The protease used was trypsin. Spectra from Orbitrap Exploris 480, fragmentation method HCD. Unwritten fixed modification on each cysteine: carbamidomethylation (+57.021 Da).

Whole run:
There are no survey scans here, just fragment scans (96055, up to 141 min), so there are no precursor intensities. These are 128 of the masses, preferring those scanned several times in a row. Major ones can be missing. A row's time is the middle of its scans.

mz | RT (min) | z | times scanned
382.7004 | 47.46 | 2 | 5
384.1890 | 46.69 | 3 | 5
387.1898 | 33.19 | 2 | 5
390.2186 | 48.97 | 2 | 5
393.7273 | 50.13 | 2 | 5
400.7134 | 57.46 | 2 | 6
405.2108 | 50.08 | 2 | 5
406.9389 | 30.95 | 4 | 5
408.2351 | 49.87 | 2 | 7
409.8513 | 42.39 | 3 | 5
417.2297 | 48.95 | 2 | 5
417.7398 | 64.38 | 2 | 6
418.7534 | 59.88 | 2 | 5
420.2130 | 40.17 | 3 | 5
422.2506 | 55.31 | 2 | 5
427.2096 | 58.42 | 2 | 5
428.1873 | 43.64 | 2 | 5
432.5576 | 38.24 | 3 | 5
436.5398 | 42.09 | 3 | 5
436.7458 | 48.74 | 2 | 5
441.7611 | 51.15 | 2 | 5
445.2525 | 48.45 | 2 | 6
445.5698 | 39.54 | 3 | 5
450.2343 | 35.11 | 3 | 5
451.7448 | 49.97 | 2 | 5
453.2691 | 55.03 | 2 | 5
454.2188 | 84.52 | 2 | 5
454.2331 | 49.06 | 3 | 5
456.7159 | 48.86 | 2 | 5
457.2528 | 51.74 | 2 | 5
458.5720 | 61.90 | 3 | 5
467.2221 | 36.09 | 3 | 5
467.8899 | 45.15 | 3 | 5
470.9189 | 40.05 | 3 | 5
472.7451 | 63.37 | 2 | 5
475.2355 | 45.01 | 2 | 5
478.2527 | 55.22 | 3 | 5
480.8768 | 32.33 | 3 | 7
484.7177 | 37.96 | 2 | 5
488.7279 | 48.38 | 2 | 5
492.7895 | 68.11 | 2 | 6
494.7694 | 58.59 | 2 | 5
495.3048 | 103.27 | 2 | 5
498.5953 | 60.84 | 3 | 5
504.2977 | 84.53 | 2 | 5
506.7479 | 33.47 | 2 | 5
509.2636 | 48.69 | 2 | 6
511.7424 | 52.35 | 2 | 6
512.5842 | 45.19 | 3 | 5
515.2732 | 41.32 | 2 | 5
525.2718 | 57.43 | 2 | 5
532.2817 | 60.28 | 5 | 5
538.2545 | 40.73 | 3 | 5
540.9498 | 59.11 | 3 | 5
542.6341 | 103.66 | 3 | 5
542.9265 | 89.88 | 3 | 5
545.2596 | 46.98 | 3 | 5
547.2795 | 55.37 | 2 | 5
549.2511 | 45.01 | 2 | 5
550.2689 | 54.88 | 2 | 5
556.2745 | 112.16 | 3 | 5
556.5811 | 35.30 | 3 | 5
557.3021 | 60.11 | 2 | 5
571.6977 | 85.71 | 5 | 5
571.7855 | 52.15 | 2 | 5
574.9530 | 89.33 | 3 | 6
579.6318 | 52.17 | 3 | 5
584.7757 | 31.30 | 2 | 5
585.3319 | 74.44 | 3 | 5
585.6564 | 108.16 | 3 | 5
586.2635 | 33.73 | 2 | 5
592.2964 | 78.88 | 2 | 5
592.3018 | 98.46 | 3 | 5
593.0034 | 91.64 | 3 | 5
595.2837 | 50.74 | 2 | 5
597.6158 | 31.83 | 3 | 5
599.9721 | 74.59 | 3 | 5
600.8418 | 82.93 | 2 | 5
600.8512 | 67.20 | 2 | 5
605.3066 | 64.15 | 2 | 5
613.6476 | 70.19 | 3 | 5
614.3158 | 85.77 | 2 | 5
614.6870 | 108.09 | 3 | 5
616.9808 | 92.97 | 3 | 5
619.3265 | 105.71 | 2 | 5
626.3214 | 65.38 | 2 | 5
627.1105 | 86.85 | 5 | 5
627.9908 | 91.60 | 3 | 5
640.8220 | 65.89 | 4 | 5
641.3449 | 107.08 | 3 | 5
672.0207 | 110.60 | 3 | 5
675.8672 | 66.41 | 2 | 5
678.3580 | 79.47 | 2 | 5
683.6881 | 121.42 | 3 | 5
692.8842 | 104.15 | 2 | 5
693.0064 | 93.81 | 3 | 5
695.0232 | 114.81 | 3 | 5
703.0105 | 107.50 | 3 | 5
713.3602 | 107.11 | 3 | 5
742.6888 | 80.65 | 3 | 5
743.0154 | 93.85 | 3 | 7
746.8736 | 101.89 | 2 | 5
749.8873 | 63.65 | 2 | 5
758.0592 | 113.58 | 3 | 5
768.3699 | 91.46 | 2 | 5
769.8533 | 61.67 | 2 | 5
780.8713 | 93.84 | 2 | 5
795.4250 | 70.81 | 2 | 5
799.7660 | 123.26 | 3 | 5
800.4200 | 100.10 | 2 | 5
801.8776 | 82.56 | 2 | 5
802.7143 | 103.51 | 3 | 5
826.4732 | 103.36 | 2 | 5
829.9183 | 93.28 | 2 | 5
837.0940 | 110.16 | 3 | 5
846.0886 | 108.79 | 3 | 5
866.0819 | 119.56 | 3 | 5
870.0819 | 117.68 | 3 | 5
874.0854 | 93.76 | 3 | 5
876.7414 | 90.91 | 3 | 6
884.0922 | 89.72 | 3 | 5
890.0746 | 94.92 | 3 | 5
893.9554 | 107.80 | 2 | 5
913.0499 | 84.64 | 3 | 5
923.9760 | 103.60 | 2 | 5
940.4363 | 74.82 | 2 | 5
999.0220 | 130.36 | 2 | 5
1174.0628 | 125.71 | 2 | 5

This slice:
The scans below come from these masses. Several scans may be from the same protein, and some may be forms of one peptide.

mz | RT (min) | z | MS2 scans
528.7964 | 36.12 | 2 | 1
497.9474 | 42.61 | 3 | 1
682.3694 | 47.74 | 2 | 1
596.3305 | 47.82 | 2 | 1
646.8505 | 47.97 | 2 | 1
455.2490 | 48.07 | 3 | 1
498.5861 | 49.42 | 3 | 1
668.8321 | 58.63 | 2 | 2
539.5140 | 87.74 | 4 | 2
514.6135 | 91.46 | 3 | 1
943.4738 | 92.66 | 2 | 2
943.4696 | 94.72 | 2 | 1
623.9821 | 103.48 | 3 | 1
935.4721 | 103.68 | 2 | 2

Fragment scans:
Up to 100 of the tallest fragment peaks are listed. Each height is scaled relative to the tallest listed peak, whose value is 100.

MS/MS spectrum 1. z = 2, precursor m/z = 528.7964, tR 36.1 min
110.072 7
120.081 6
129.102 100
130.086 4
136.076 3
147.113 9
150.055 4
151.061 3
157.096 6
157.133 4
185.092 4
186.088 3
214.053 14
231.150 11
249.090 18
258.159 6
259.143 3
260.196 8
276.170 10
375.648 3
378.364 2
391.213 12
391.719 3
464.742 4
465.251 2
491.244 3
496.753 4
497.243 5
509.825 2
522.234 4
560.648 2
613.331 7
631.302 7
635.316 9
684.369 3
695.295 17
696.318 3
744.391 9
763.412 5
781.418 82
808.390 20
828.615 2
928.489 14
Interpretation: KFPAHSELK (secure, 99%)
From: Glutathione S-transferase (RL1590, Q1MIX5, Rhizobium johnstonii)
Fragment annotation:
  147.113 y1+
  260.196 y2+
  613.331 y5+
  684.369 y6+
  781.418 y7+
  391.213 y7++
  928.489 y8+
  464.742 y8++
  276.170 b2+
  129.102 y1-H2O+
  130.086 y1-NH3+
  763.412 y7-H2O+
  258.159 b2-H2O+
  259.143 b2-NH3+
  635.316 internal PAHSEL
  110.072 imm H
  120.081 imm F

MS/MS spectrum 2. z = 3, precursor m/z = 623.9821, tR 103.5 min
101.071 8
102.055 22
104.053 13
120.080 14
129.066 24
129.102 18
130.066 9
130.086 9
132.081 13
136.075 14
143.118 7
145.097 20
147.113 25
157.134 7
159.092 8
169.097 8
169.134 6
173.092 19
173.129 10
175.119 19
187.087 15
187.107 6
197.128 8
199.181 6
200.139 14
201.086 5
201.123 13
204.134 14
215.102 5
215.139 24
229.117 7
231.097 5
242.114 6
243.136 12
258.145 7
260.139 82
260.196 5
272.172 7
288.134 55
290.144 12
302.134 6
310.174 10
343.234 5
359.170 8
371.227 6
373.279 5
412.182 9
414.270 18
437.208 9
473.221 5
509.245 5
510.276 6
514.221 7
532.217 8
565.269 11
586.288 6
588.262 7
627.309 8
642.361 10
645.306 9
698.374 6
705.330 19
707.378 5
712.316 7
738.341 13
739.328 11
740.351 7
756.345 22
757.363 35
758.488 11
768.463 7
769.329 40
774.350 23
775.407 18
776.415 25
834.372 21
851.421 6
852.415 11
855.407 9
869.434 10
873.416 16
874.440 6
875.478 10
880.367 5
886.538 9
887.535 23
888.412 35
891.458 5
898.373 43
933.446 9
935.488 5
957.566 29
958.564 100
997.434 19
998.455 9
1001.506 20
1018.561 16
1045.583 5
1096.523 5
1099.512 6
Interpretation: VDTNTGPAILMDNNPLGK (secure, 99%)
From: Glutathione S-transferase (RL1590, Q1MIX5, Rhizobium johnstonii)
Fragment annotation:
  147.113 y1+
  204.134 y2+
  414.270 y4+
  642.361 y6+
  888.412 y8+
  1001.506 y9+
  215.102 b2+
  588.262 b6+
  756.345 b8+
  869.434 b9+
  129.102 y1-H2O+
  130.086 y1-NH3+
  740.351 y7-NH3+
  412.182 b4-H2O+
  738.341 b8-H2O+
  739.328 b8-NH3+
  851.421 b9-H2O+
  852.415 b9-NH3+
  1096.523 b11-NH3+
  187.107 a2+
  104.053 imm M
Apparently also in the isolation window: TAETELEVVEGM(ox)QFDR, charge 3, m/z 623.96; its peaks: b2+ 173.092, y1+ 175.119, y2+ 290.144, b3+ 302.134, y4+ 565.269, b6+ 645.306, y6+ 769.329, b7+ 774.350, b8+ 873.416, y7+ 898.373, y8+ 997.434

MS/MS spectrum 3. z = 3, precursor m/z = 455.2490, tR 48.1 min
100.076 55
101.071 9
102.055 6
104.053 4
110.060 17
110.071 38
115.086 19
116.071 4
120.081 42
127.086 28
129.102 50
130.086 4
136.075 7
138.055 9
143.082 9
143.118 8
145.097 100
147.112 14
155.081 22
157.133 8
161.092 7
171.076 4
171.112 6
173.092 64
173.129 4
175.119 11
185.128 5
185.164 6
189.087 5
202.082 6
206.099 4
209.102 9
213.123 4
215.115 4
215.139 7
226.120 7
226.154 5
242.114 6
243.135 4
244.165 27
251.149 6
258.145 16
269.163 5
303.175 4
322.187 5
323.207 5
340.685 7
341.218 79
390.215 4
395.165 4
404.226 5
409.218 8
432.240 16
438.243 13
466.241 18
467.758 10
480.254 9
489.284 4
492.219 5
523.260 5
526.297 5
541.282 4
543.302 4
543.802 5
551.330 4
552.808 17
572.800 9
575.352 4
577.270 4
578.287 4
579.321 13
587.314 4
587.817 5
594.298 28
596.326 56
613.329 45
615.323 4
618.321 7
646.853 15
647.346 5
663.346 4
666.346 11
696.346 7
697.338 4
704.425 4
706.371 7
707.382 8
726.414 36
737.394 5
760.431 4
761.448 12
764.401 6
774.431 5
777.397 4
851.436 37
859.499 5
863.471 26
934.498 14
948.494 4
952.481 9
Interpretation: ATSGLAHLSANPPK (secure, 99%)
From: Glutathione S-transferase (RL1590, Q1MIX5, Rhizobium johnstonii)
Fragment annotation:
  147.112 y1+
  244.165 y2+
  341.218 y3+
  171.112 y3++
  526.297 y5+
  613.329 y6+
  726.414 y7+
  863.471 y8+
  432.240 y8++
  467.758 y9++
  552.808 y11++
  596.326 y12++
  646.853 y13++
  173.092 b2+
  129.102 y1-H2O+
  130.086 y1-NH3+
  226.154 y2-H2O+
  323.207 y3-H2O+
  543.802 y11-H2O++
  587.817 y12-NH3++
  155.081 b2-H2O+
  242.114 b3-H2O+
  145.097 a2+
  157.133 internal LA-CO
  161.092 internal TS-CO
  171.076 internal TS-H2O
  185.128 internal LA
  189.087 internal TS
  209.102 internal AH
  251.149 internal HL
  258.145 internal SGL
  322.187 internal LAH
  409.218 internal AHLS
  110.071 imm H

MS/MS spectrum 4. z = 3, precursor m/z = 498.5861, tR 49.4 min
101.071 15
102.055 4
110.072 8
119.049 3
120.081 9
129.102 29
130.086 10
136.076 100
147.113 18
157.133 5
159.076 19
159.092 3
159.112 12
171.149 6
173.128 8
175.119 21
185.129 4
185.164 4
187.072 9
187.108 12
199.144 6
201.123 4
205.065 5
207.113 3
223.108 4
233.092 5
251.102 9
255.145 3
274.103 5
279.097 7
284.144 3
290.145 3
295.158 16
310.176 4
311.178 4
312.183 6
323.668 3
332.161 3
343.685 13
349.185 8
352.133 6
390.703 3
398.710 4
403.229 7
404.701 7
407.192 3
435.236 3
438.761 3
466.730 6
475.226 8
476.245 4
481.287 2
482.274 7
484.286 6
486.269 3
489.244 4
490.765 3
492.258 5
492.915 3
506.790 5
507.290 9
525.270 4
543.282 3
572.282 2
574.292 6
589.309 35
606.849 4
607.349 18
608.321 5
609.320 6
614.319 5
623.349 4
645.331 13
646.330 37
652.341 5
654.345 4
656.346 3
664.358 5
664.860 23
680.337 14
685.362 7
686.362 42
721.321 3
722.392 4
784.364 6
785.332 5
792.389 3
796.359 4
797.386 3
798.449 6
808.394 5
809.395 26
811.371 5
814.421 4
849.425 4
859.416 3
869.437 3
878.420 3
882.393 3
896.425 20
Interpretation: DAEKVHQPWIDR (secure, 99%)
From: Glutathione S-transferase (RL1590, Q1MIX5, Rhizobium johnstonii)
Fragment annotation:
  175.119 y1+
  290.145 y2+
  403.229 y3+
  589.309 y4+
  295.158 y4++
  686.362 y5+
  343.685 y5++
  814.421 y6+
  476.245 y7++
  654.345 y10++
  187.072 b2+
  543.282 b5+
  680.337 b6+
  808.394 b7+
  404.701 b7++
  572.282 y4-NH3+
  398.710 y6-H2O++
  525.270 b5-H2O+
  332.161 b6-NH3++
  159.076 a2+
  652.341 a6+
  492.915 precursor-NH3+++
  101.071 imm Q
  102.055 imm E
  110.072 imm H
  159.092 imm W
Apparently also in the isolation window: VSYGPGPYR, charge 2, m/z 498.25; its peaks: b2+ 187.108, b4+ 407.192, y3+ 435.236, y4+ 492.258, y6+ 646.330, y7+ 809.395, y8+ 896.425

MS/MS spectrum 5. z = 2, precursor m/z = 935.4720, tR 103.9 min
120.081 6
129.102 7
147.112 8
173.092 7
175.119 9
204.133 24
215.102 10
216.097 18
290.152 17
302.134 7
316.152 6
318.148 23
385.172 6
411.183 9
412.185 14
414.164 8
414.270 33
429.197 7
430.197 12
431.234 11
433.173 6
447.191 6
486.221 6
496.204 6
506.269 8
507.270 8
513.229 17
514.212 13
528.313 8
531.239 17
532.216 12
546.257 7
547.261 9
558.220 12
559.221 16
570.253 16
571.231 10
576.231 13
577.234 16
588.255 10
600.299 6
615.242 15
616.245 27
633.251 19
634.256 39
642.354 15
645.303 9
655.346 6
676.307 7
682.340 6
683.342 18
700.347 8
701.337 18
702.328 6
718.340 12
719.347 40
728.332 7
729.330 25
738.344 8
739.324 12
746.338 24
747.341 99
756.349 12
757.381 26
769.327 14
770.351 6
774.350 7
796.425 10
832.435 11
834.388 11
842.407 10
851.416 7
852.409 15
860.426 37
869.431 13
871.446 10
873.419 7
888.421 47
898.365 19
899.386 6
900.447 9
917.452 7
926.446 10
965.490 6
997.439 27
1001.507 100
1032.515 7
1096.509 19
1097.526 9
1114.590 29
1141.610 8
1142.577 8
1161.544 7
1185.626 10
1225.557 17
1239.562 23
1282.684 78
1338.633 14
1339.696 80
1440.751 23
Same neutral mass as scan 2, in a different charge state and at about the same time. The peaks in common include scan 2's b8+, b9+, y1+, y2+, y4+, y6+, y8+ and y9+.
Interpretation: VDTNTGPAILMDNNPLGK (secure, 99%)
From: Glutathione S-transferase (RL1590, Q1MIX5, Rhizobium johnstonii)
Fragment annotation:
  147.112 y1+
  204.133 y2+
  414.270 y4+
  528.313 y5+
  642.354 y6+
  757.381 y7+
  888.421 y8+
  1001.507 y9+
  1114.590 y10+
  1185.626 y11+
  1282.684 y12+
  1339.696 y13+
  1440.751 y14+
  215.102 b2+
  316.152 b3+
  430.197 b4+
  531.239 b5+
  588.255 b6+
  756.349 b8+
  869.431 b9+
  129.102 y1-H2O+
  412.185 b4-H2O+
  513.229 b5-H2O+
  514.212 b5-NH3+
  570.253 b6-H2O+
  571.231 b6-NH3+
  738.344 b8-H2O+
  739.324 b8-NH3+
  851.416 b9-H2O+
  852.409 b9-NH3+
  965.490 b10-NH3+
  216.097 internal TN

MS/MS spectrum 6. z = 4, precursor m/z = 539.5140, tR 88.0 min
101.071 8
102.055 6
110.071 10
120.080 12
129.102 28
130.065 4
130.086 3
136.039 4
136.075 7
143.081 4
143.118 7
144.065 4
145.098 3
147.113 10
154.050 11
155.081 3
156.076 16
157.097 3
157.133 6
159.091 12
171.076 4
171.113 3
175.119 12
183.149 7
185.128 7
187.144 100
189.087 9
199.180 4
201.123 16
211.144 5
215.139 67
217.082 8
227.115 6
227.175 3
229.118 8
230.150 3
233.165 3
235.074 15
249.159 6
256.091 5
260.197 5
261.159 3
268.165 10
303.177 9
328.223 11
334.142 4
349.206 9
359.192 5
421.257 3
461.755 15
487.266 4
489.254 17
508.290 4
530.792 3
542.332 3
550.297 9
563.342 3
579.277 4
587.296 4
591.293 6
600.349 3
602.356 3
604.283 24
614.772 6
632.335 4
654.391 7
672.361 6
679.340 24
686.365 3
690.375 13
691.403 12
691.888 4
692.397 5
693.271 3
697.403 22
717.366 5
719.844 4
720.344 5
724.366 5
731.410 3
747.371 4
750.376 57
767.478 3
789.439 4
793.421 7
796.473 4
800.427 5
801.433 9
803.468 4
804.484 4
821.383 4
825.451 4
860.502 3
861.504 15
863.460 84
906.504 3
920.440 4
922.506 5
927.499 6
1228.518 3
Interpretation: FKDQWEADHAPLIDWQR (probable, 90%)
From: Glutathione S-transferase (RL1590, Q1MIX5, Rhizobium johnstonii)
Fragment annotation:
  175.119 y1+
  303.177 y2+
  489.254 y3+
  604.283 y4+
  717.366 y5+
  359.192 y5++
  927.499 y7+
  1228.518 b10+
  614.772 b10++
  719.844 b12++
  101.071 imm Q
  102.055 imm E
  110.071 imm H
  120.080 imm F
  159.091 imm W
  720.344 b12++ isotope
Apparently also in the isolation window: SM(ox)VEETKVPLFLAH, charge 3, m/z 539.62; its peaks: y1+ 156.076, y2+ 227.115, b2+ 235.074, b3+ 334.142, y4+ 487.266, y5+ 600.349, b6+ 693.271, y6+ 697.403, y7+ 796.473, b8+ 920.440

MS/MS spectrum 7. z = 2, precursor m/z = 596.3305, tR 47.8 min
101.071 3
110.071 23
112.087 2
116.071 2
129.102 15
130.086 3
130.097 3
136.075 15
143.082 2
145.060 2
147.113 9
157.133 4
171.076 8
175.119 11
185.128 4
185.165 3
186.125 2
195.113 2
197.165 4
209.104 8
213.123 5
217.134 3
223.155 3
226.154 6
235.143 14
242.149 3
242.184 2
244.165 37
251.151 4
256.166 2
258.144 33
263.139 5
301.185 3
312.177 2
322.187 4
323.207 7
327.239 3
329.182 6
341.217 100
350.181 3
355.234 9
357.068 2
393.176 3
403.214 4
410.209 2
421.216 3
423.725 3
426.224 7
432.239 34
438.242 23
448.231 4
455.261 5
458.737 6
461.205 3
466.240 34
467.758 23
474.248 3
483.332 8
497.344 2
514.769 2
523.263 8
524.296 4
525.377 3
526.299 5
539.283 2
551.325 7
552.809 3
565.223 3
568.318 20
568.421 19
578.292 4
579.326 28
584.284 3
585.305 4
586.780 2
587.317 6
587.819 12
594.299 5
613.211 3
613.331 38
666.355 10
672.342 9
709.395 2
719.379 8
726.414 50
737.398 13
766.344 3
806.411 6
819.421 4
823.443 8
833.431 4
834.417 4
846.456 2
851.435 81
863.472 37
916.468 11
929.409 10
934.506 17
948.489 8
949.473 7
Against scan 3, the neutral mass is about 172.08 Da lighter. Shared peaks include that scan's y3+, y5+, y6+, y7+, y8+, y8++, y9++ and y11++.
Interpretation: SGLAHLSANPPK (secure, 99%)
From: Glutathione S-transferase (RL1590, Q1MIX5, Rhizobium johnstonii)
Fragment annotation:
  147.113 y1+
  244.165 y2+
  341.217 y3+
  455.261 y4+
  526.299 y5+
  613.331 y6+
  726.414 y7+
  863.472 y8+
  432.239 y8++
  934.506 y9+
  467.758 y9++
  524.296 y10++
  552.809 y11++
  145.060 b2+
  258.144 b3+
  329.182 b4+
  466.240 b5+
  579.326 b6+
  666.355 b7+
  737.398 b8+
  851.435 b9+
  426.224 b9++
  948.489 b10+
  129.102 y1-H2O+
  130.086 y1-NH3+
  226.154 y2-H2O+
  323.207 y3-H2O+
  423.725 y8-NH3++
  448.231 b5-H2O+
  719.379 b8-H2O+
  833.431 b9-H2O+
  834.417 b9-NH3+
  301.185 a4+
  438.242 a5+
  709.395 a8+
  823.443 a9+
  587.317 precursor-H2O++
  587.819 precursor-NH3++
  157.133 internal LA-CO
  185.128 internal LA
  195.113 internal PP
  209.104 internal AH
  223.155 internal HL-CO
  242.149 internal GLA
  251.151 internal HL
  322.187 internal LAH
  110.071 imm H

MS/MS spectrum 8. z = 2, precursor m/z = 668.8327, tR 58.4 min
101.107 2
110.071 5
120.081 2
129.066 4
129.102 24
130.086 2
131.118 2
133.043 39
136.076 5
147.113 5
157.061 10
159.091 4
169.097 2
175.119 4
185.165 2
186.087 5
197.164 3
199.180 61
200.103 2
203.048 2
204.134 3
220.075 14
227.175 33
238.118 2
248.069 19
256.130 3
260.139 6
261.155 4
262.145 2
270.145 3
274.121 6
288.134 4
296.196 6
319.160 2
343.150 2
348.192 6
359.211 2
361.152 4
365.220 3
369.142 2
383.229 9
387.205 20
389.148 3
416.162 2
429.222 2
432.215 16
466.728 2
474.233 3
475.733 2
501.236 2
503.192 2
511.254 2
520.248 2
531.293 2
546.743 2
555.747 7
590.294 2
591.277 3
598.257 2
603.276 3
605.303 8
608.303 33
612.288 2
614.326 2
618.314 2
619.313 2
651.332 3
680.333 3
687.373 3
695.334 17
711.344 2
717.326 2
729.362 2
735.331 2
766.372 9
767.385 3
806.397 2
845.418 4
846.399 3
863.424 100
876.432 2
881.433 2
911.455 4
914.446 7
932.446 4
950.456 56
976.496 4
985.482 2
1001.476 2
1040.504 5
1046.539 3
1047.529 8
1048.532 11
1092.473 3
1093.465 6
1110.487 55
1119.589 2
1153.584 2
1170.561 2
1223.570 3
Interpretation: LLCSPASPYSNK (secure, 99%)
From: Glutathione S-transferase (RL1590, Q1MIX5, Rhizobium johnstonii)
Fragment annotation:
  147.113 y1+
  261.155 y2+
  511.254 y4+
  608.303 y5+
  695.334 y6+
  766.372 y7+
  863.424 y8+
  432.215 y8++
  950.456 y9+
  475.733 y9++
  1110.487 y10+
  555.747 y10++
  1223.570 y11+
  612.288 y11++
  227.175 b2+
  387.205 b3+
  474.233 b4+
  729.362 b7+
  129.102 y1-H2O+
  130.086 y1-NH3+
  590.294 y5-H2O+
  591.277 y5-NH3+
  845.418 y8-H2O+
  846.399 y8-NH3+
  932.446 y9-H2O+
  466.728 y9-H2O++
  1092.473 y10-H2O+
  1093.465 y10-NH3+
  546.743 y10-H2O++
  711.344 b7-H2O+
  199.180 a2+
  359.211 a3+
  169.097 internal PA
  220.075 internal CS-CO
  238.118 internal SPA-H2O
  248.069 internal CS
  256.130 internal SPA
  274.121 internal LC
  361.152 internal LCS
  416.162 internal CSPA
  603.276 internal PASPYS
  101.107 imm K
  133.043 imm C(cam)
  136.076 imm Y

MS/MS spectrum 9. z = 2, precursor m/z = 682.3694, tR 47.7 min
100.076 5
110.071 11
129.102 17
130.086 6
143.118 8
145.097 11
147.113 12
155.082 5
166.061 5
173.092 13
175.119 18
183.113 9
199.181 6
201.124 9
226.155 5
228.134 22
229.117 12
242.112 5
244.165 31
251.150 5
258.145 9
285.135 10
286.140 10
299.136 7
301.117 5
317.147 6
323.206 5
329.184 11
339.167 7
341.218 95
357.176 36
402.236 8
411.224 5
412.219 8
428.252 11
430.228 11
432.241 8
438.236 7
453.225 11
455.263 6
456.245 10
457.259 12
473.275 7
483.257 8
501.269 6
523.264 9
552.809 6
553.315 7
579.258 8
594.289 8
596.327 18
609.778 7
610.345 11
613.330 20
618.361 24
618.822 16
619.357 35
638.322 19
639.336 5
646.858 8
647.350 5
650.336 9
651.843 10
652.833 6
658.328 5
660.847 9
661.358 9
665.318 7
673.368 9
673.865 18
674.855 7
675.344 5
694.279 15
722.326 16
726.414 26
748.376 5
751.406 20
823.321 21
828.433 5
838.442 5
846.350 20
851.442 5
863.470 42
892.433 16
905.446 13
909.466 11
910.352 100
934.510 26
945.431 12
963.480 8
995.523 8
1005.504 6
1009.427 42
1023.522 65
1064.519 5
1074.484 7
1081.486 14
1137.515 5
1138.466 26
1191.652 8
Same neutral mass as scan 3, at another charge and at about the same time. Recurring here: that scan's y3+, y6+, y7+, y8+, y8++, y11++, y12++ and y13++.
Interpretation: ATSGLAHLSANPPK (secure, 99%)
From: Glutathione S-transferase (RL1590, Q1MIX5, Rhizobium johnstonii)
Fragment annotation:
  147.113 y1+
  244.165 y2+
  341.218 y3+
  455.263 y4+
  613.330 y6+
  726.414 y7+
  863.470 y8+
  432.241 y8++
  934.510 y9+
  552.809 y11++
  1191.652 y12+
  596.327 y12++
  646.858 y13++
  173.092 b2+
  317.147 b4+
  430.228 b5+
  501.269 b6+
  638.322 b7+
  751.406 b8+
  838.442 b9+
  909.466 b10+
  1023.522 b11+
  129.102 y1-H2O+
  130.086 y1-NH3+
  226.155 y2-H2O+
  323.206 y3-H2O+
  438.236 y4-NH3+
  155.082 b2-H2O+
  242.112 b3-H2O+
  299.136 b4-H2O+
  412.219 b5-H2O+
  483.257 b6-H2O+
  1005.504 b11-H2O+
  145.097 a2+
  402.236 a5+
  473.275 a6+
  995.523 a11+
  673.368 precursor-H2O++
  673.865 precursor-NH3++
  183.113 internal LS-H2O
  201.124 internal LS
  251.150 internal HL
  258.145 internal SGL
  329.184 internal SGLA
  110.071 imm H
  553.315 y11++ isotope
Apparently also in the isolation window: AGVEVSEDEM(ox)QR, charge 2, m/z 683.30; its peaks: y1+ 175.119, b3+ 228.134, b4+ 357.176, b5+ 456.245, y4+ 579.258, y5+ 694.279, y6+ 823.321, y7+ 910.352, y8+ 1009.427, y9+ 1138.466

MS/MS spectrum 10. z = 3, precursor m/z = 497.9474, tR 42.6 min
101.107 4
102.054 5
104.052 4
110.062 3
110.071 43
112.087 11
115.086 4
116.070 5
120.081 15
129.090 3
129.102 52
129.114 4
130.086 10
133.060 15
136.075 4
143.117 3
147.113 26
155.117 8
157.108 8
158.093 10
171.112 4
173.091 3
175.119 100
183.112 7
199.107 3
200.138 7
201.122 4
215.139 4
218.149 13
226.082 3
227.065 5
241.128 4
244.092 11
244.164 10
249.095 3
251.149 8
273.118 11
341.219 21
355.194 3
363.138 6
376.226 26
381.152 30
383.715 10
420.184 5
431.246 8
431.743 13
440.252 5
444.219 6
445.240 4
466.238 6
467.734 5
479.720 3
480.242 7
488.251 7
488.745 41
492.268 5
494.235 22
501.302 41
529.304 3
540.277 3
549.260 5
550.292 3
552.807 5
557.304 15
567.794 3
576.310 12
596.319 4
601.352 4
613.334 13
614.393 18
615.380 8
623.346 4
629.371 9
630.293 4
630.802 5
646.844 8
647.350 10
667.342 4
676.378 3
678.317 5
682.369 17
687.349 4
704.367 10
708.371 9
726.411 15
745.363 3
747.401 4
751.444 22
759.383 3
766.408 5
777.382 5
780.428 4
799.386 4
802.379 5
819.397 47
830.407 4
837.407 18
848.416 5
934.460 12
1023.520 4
Compared with scan 3, this peptide measures about 128.10 Da heavier. Shared peaks include scan 3's y2+, y3+, y3++, y6+, y7+, y11++, y12++ and y13++.
Interpretation: KATSGLAHLSANPPK (secure, 99%)
From: Glutathione S-transferase (RL1590, Q1MIX5, Rhizobium johnstonii)
Fragment annotation:
  147.113 y1+
  244.164 y2+
  341.219 y3+
  171.112 y3++
  613.334 y6+
  726.411 y7+
  552.807 y11++
  596.319 y12++
  646.844 y13++
  682.369 y14++
  200.138 b2+
  445.240 b5+
  629.371 b7+
  766.408 b8+
  383.715 b8++
  440.252 b9++
  576.310 b12++
  129.102 y1-H2O+
  130.086 y1-NH3+
  355.194 y7-NH3++
  183.112 b2-NH3+
  431.246 b9-H2O++
  431.743 b9-NH3++
  567.794 b12-NH3++
  101.107 a1+
  492.268 precursor-NH3+++
  273.118 internal SAN
  110.071 imm H
  647.350 y13++ isotope
Apparently also in the isolation window: DQHLPSVAK, charge 2, m/z 497.77; its peaks: y2+ 218.149, b2+ 244.092, b3+ 381.152, b4+ 494.235, y5+ 501.302, b6+ 678.317, y7+ 751.444, b7+ 777.382

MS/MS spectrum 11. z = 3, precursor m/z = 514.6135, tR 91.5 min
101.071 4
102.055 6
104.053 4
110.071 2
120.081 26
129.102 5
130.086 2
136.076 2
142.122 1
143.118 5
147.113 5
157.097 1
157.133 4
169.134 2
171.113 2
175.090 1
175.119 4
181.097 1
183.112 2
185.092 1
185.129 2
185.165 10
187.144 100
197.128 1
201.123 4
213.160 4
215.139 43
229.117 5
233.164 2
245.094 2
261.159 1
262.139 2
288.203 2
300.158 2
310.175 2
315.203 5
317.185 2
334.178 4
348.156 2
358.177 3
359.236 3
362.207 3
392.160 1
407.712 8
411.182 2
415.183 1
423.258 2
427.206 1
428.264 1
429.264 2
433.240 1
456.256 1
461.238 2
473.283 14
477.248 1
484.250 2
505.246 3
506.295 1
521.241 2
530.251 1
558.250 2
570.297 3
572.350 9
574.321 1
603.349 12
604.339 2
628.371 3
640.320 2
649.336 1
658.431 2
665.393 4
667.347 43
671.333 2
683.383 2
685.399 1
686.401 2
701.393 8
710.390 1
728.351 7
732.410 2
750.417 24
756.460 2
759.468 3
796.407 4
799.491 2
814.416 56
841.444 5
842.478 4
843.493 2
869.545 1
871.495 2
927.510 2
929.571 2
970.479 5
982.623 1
Interpretation: MAAHFLGLEVNAIR (secure, 99%)
From: Glutathione S-transferase (RL1590, Q1MIX5, Rhizobium johnstonii)
Fragment annotation:
  175.119 y1+
  288.203 y2+
  359.236 y3+
  473.283 y4+
  572.350 y5+
  701.393 y6+
  871.495 y8+
  411.182 b4+
  558.250 b5+
  671.333 b6+
  728.351 b7+
  841.444 b8+
  970.479 b9+
  456.256 y4-NH3+
  683.383 y6-H2O+
  175.090 a2+
  530.251 a5+
  102.055 imm E
  104.053 imm M
  110.071 imm H
  120.081 imm F
Apparently also in the isolation window: TLFPM(ox)LYK, charge 2, m/z 514.78; its peaks: y1+ 147.113, b2+ 215.139, y2+ 310.175, b3+ 362.207, y3+ 423.258, y4+ 570.297, y5+ 667.347, y6+ 814.416

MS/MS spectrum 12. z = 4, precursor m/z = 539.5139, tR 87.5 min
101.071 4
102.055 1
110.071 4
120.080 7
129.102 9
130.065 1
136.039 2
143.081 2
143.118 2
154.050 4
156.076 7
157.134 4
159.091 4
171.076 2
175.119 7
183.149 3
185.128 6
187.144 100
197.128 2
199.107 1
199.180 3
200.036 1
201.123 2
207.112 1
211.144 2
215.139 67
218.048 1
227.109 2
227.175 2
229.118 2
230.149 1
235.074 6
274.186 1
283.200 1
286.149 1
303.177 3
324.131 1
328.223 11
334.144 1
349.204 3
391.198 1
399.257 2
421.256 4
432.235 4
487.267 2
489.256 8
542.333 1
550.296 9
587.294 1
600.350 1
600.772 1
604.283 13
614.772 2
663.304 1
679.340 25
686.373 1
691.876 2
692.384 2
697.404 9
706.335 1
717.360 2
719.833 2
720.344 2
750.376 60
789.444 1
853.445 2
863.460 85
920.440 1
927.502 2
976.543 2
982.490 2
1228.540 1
Same precursor as scan 6 and at about the same time. The peaks in common include that scan's b10++, b12++, y1+, y2+, y3+, y4+, y5+ and y7+.
Interpretation: FKDQWEADHAPLIDWQR (probable, 90%)
From: Glutathione S-transferase (RL1590, Q1MIX5, Rhizobium johnstonii)
Fragment annotation:
  175.119 y1+
  303.177 y2+
  489.256 y3+
  604.283 y4+
  717.360 y5+
  927.502 y7+
  391.198 b3+
  1228.540 b10+
  614.772 b10++
  663.304 b11++
  719.833 b12++
  286.149 y2-NH3+
  101.071 imm Q
  102.055 imm E
  110.071 imm H
  120.080 imm F
  159.091 imm W
Apparently also in the isolation window: TLLAEEFVR, charge 2, m/z 539.30; its peaks: b2+ 215.139, y2+ 274.186, b3+ 328.223, b4+ 399.257, y3+ 421.256, y4+ 550.296, y5+ 679.340, y6+ 750.376, y7+ 863.460, y8+ 976.543

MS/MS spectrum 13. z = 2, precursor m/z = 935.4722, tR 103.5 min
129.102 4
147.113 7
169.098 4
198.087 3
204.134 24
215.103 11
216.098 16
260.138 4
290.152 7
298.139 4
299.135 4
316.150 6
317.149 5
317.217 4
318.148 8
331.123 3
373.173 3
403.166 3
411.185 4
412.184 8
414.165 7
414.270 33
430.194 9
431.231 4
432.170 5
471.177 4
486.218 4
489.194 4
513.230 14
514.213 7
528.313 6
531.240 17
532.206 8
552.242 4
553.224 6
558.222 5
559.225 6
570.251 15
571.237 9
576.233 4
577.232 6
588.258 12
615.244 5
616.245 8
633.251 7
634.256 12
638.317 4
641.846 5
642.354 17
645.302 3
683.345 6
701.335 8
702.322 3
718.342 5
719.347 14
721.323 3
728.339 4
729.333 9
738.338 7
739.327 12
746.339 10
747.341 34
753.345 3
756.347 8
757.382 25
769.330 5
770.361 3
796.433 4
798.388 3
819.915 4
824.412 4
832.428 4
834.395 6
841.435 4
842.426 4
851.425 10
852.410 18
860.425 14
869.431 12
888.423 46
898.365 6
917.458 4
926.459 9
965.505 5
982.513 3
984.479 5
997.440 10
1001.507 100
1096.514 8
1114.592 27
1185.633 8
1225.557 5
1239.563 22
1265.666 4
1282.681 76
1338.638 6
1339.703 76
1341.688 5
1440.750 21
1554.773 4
The same precursor as scan 5 and at about the same time. Recurring here: scan 5's y7+, y8+, y9+, y10+, y11+, y12+, y13+ and y14+.
Interpretation: VDTNTGPAILMDNNPLGK (secure, 99%)
From: Glutathione S-transferase (RL1590, Q1MIX5, Rhizobium johnstonii)
Fragment annotation:
  147.113 y1+
  204.134 y2+
  317.217 y3+
  414.270 y4+
  528.313 y5+
  642.354 y6+
  757.382 y7+
  888.423 y8+
  1001.507 y9+
  1114.592 y10+
  1185.633 y11+
  1282.681 y12+
  641.846 y12++
  1339.703 y13+
  1440.750 y14+
  215.103 b2+
  316.150 b3+
  430.194 b4+
  531.240 b5+
  588.258 b6+
  756.347 b8+
  869.431 b9+
  982.513 b10+
  129.102 y1-H2O+
  984.479 y9-NH3+
  819.915 y16-NH3++
  298.139 b3-H2O+
  412.184 b4-H2O+
  513.230 b5-H2O+
  514.213 b5-NH3+
  570.251 b6-H2O+
  571.237 b6-NH3+
  738.338 b8-H2O+
  739.327 b8-NH3+
  851.425 b9-H2O+
  852.410 b9-NH3+
  841.435 a9+
  926.459 precursor-H2O++
  169.098 internal PA
  198.087 internal TN-H2O
  216.098 internal TN
  331.123 internal DTN
  432.170 internal DTNT

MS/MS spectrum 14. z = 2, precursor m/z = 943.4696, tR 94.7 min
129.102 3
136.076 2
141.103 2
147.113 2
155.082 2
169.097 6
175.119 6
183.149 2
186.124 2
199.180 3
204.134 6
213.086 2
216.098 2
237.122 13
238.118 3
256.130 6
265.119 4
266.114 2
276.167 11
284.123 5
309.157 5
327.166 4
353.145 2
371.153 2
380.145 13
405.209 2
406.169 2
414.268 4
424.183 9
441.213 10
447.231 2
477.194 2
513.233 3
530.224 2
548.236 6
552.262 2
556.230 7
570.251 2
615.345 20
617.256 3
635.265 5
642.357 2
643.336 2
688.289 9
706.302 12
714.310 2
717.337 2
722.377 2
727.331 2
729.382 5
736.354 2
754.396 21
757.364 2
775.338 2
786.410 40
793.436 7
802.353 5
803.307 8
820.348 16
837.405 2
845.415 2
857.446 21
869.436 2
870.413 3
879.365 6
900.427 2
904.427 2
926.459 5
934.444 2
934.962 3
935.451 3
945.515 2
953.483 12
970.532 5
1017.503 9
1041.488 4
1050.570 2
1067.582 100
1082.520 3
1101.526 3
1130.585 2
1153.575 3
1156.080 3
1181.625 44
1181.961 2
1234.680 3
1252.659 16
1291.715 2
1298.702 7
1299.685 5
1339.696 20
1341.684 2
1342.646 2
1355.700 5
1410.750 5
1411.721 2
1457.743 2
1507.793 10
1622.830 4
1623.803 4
Relative to scan 13, this peptide measures about 15.99 Da heavier. Shared peaks include that scan's b9+, y1+, y2+, y4+ and y6+. Moved by the same mass: that scan's y8+ to 904.427, y9+ to 1017.503, y10+ to 1130.585, y13+ to 1355.700.
Interpretation: VDTNTGPAILM(ox)DNNPLGK (probable, 90%)
From: Glutathione S-transferase (RL1590, Q1MIX5, Rhizobium johnstonii)
Fragment annotation:
  147.113 y1+
  204.134 y2+
  414.268 y4+
  642.357 y6+
  904.427 y8+
  1017.503 y9+
  1130.585 y10+
  1355.700 y13+
  869.436 b9+
  129.102 y1-H2O+
  186.124 y2-H2O+
  1234.680 y12-CH4SO+
  513.233 b5-H2O+
  570.251 b6-H2O+
  934.962 precursor-NH3++

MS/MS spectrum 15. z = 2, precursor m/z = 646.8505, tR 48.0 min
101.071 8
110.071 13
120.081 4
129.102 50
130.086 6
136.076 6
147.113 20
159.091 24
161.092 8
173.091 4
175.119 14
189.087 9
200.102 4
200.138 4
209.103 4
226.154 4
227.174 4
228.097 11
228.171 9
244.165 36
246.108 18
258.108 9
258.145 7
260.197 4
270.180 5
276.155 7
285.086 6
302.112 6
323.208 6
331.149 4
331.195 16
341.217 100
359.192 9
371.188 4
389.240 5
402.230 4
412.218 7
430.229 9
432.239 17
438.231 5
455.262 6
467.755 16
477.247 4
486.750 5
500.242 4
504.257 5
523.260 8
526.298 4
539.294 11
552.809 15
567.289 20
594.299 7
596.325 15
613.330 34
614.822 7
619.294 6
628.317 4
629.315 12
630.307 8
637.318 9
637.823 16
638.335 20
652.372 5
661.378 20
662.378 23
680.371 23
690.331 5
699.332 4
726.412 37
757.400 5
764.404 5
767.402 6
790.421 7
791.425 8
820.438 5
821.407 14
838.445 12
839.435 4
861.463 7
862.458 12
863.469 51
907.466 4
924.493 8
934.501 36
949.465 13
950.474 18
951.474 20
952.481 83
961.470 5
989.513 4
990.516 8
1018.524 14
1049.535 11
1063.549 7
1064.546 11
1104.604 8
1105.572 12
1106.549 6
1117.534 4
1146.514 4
Against scan 9, the neutral mass is about 71.04 Da lighter. Shared peaks include scan 9's y4+, y6+, y7+, y8+, y8++, y9+, y11++ and y12++. Shifted by that mass: scan 9's b4+ to 246.108 (b3+ here), b5+ to 359.192 (b4+ here), b6+ to 430.229 (b5+ here), b7+ to 567.289 (b6+ here), b8+ to 680.371 (b7+ here).
Interpretation: TSGLAHLSANPPK (secure, 99%)
From: Glutathione S-transferase (RL1590, Q1MIX5, Rhizobium johnstonii)
Fragment annotation:
  147.113 y1+
  244.165 y2+
  341.217 y3+
  455.262 y4+
  526.298 y5+
  613.330 y6+
  726.412 y7+
  863.469 y8+
  432.239 y8++
  934.501 y9+
  467.755 y9++
  1104.604 y11+
  552.809 y11++
  596.325 y12++
  189.087 b2+
  246.108 b3+
  359.192 b4+
  430.229 b5+
  567.289 b6+
  680.371 b7+
  767.402 b8+
  838.445 b9+
  952.481 b10+
  1049.535 b11+
  129.102 y1-H2O+
  130.086 y1-NH3+
  226.154 y2-H2O+
  323.208 y3-H2O+
  438.231 y4-NH3+
  228.097 b3-H2O+
  412.218 b5-H2O+
  820.438 b9-H2O+
  161.092 a2+
  331.195 a4+
  539.294 a6+
  652.372 a7+
  924.493 a10+
  638.335 precursor-NH3++
  209.103 internal AH
  258.145 internal SGL
  110.071 imm H

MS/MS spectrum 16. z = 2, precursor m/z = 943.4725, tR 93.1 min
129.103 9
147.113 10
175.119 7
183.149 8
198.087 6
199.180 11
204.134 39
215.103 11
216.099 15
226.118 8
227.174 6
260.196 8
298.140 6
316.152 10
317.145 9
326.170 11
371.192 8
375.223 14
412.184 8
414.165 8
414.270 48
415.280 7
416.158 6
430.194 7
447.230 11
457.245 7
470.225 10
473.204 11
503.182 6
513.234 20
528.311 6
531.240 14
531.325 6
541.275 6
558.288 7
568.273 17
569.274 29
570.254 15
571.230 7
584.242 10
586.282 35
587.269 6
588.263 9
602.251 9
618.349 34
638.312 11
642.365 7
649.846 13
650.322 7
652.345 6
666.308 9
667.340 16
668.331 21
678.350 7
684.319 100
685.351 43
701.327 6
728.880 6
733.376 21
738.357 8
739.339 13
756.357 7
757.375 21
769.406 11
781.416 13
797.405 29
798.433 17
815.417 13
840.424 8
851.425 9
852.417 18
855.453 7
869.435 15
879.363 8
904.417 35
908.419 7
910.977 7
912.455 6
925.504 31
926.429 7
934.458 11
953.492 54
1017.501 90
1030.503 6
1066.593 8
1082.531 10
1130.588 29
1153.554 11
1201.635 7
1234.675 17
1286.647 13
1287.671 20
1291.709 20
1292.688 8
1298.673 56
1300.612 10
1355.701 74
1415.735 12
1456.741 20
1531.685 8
The same precursor as scan 14, but 2 min earlier. Recurring here: scan 14's y1+, y2+, y4+, y6+, y8+, y9+, y10+ and y13+.
Interpretation: VDTNTGPAILM(ox)DNNPLGK (secure, 99%)
From: Glutathione S-transferase (RL1590, Q1MIX5, Rhizobium johnstonii)
Fragment annotation:
  147.113 y1+
  204.134 y2+
  414.270 y4+
  528.311 y5+
  642.365 y6+
  757.375 y7+
  904.417 y8+
  1017.501 y9+
  1130.588 y10+
  1201.635 y11+
  1298.673 y12+
  649.846 y12++
  1355.701 y13+
  678.350 y13++
  1456.741 y14+
  728.880 y14++
  215.103 b2+
  316.152 b3+
  430.194 b4+
  531.240 b5+
  588.263 b6+
  756.357 b8+
  869.435 b9+
  129.103 y1-H2O+
  840.424 y8-CH4SO+
  1066.593 y10-CH4SO+
  1234.675 y12-CH4SO+
  1291.709 y13-CH4SO+
  298.140 b3-H2O+
  412.184 b4-H2O+
  513.234 b5-H2O+
  570.254 b6-H2O+
  571.230 b6-NH3+
  739.339 b8-NH3+
  851.425 b9-H2O+
  852.417 b9-NH3+
  934.458 precursor-H2O++
  198.087 internal TN-H2O
  199.180 internal IL-CO
  216.099 internal TN
  226.118 internal GPA
  227.174 internal IL
  317.145 internal TNT

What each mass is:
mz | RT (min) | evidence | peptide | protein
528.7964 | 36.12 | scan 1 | KFPAHSELK | Glutathione S-transferase (Q1MIX5)
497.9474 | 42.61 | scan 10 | KATSGLAHLSANPPK | Glutathione S-transferase (Q1MIX5)
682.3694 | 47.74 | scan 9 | ATSGLAHLSANPPK | Glutathione S-transferase (Q1MIX5)
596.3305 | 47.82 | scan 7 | SGLAHLSANPPK | Glutathione S-transferase (Q1MIX5)
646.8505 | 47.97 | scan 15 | TSGLAHLSANPPK | Glutathione S-transferase (Q1MIX5)
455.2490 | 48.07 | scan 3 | ATSGLAHLSANPPK | Glutathione S-transferase (Q1MIX5)
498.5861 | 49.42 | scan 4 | DAEKVHQPWIDR | Glutathione S-transferase (Q1MIX5)
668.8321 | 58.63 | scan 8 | LLCSPASPYSNK | Glutathione S-transferase (Q1MIX5)
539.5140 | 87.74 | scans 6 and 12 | FKDQWEADHAPLIDWQR | Glutathione S-transferase (Q1MIX5)
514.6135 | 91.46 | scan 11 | MAAHFLGLEVNAIR | Glutathione S-transferase (Q1MIX5)
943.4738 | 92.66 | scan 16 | VDTNTGPAILM(ox)DNNPLGK | Glutathione S-transferase (Q1MIX5)
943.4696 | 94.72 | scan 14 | VDTNTGPAILM(ox)DNNPLGK | Glutathione S-transferase (Q1MIX5)
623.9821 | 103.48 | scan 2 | VDTNTGPAILMDNNPLGK | Glutathione S-transferase (Q1MIX5)
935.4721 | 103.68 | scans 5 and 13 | VDTNTGPAILMDNNPLGK | Glutathione S-transferase (Q1MIX5)

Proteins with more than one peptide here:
- Scans 1, 2, 3, 4, 5, 6, 7, 8, 9, 10, 11, 12, 13, 14, 15 and 16: 10 peptides of Glutathione S-transferase (RL1590, Q1MIX5, Rhizobium johnstonii). These scans cover residues 3-14, 17-48, 114-125, 129-143, 166-182 and 187-195 of its 198 residues.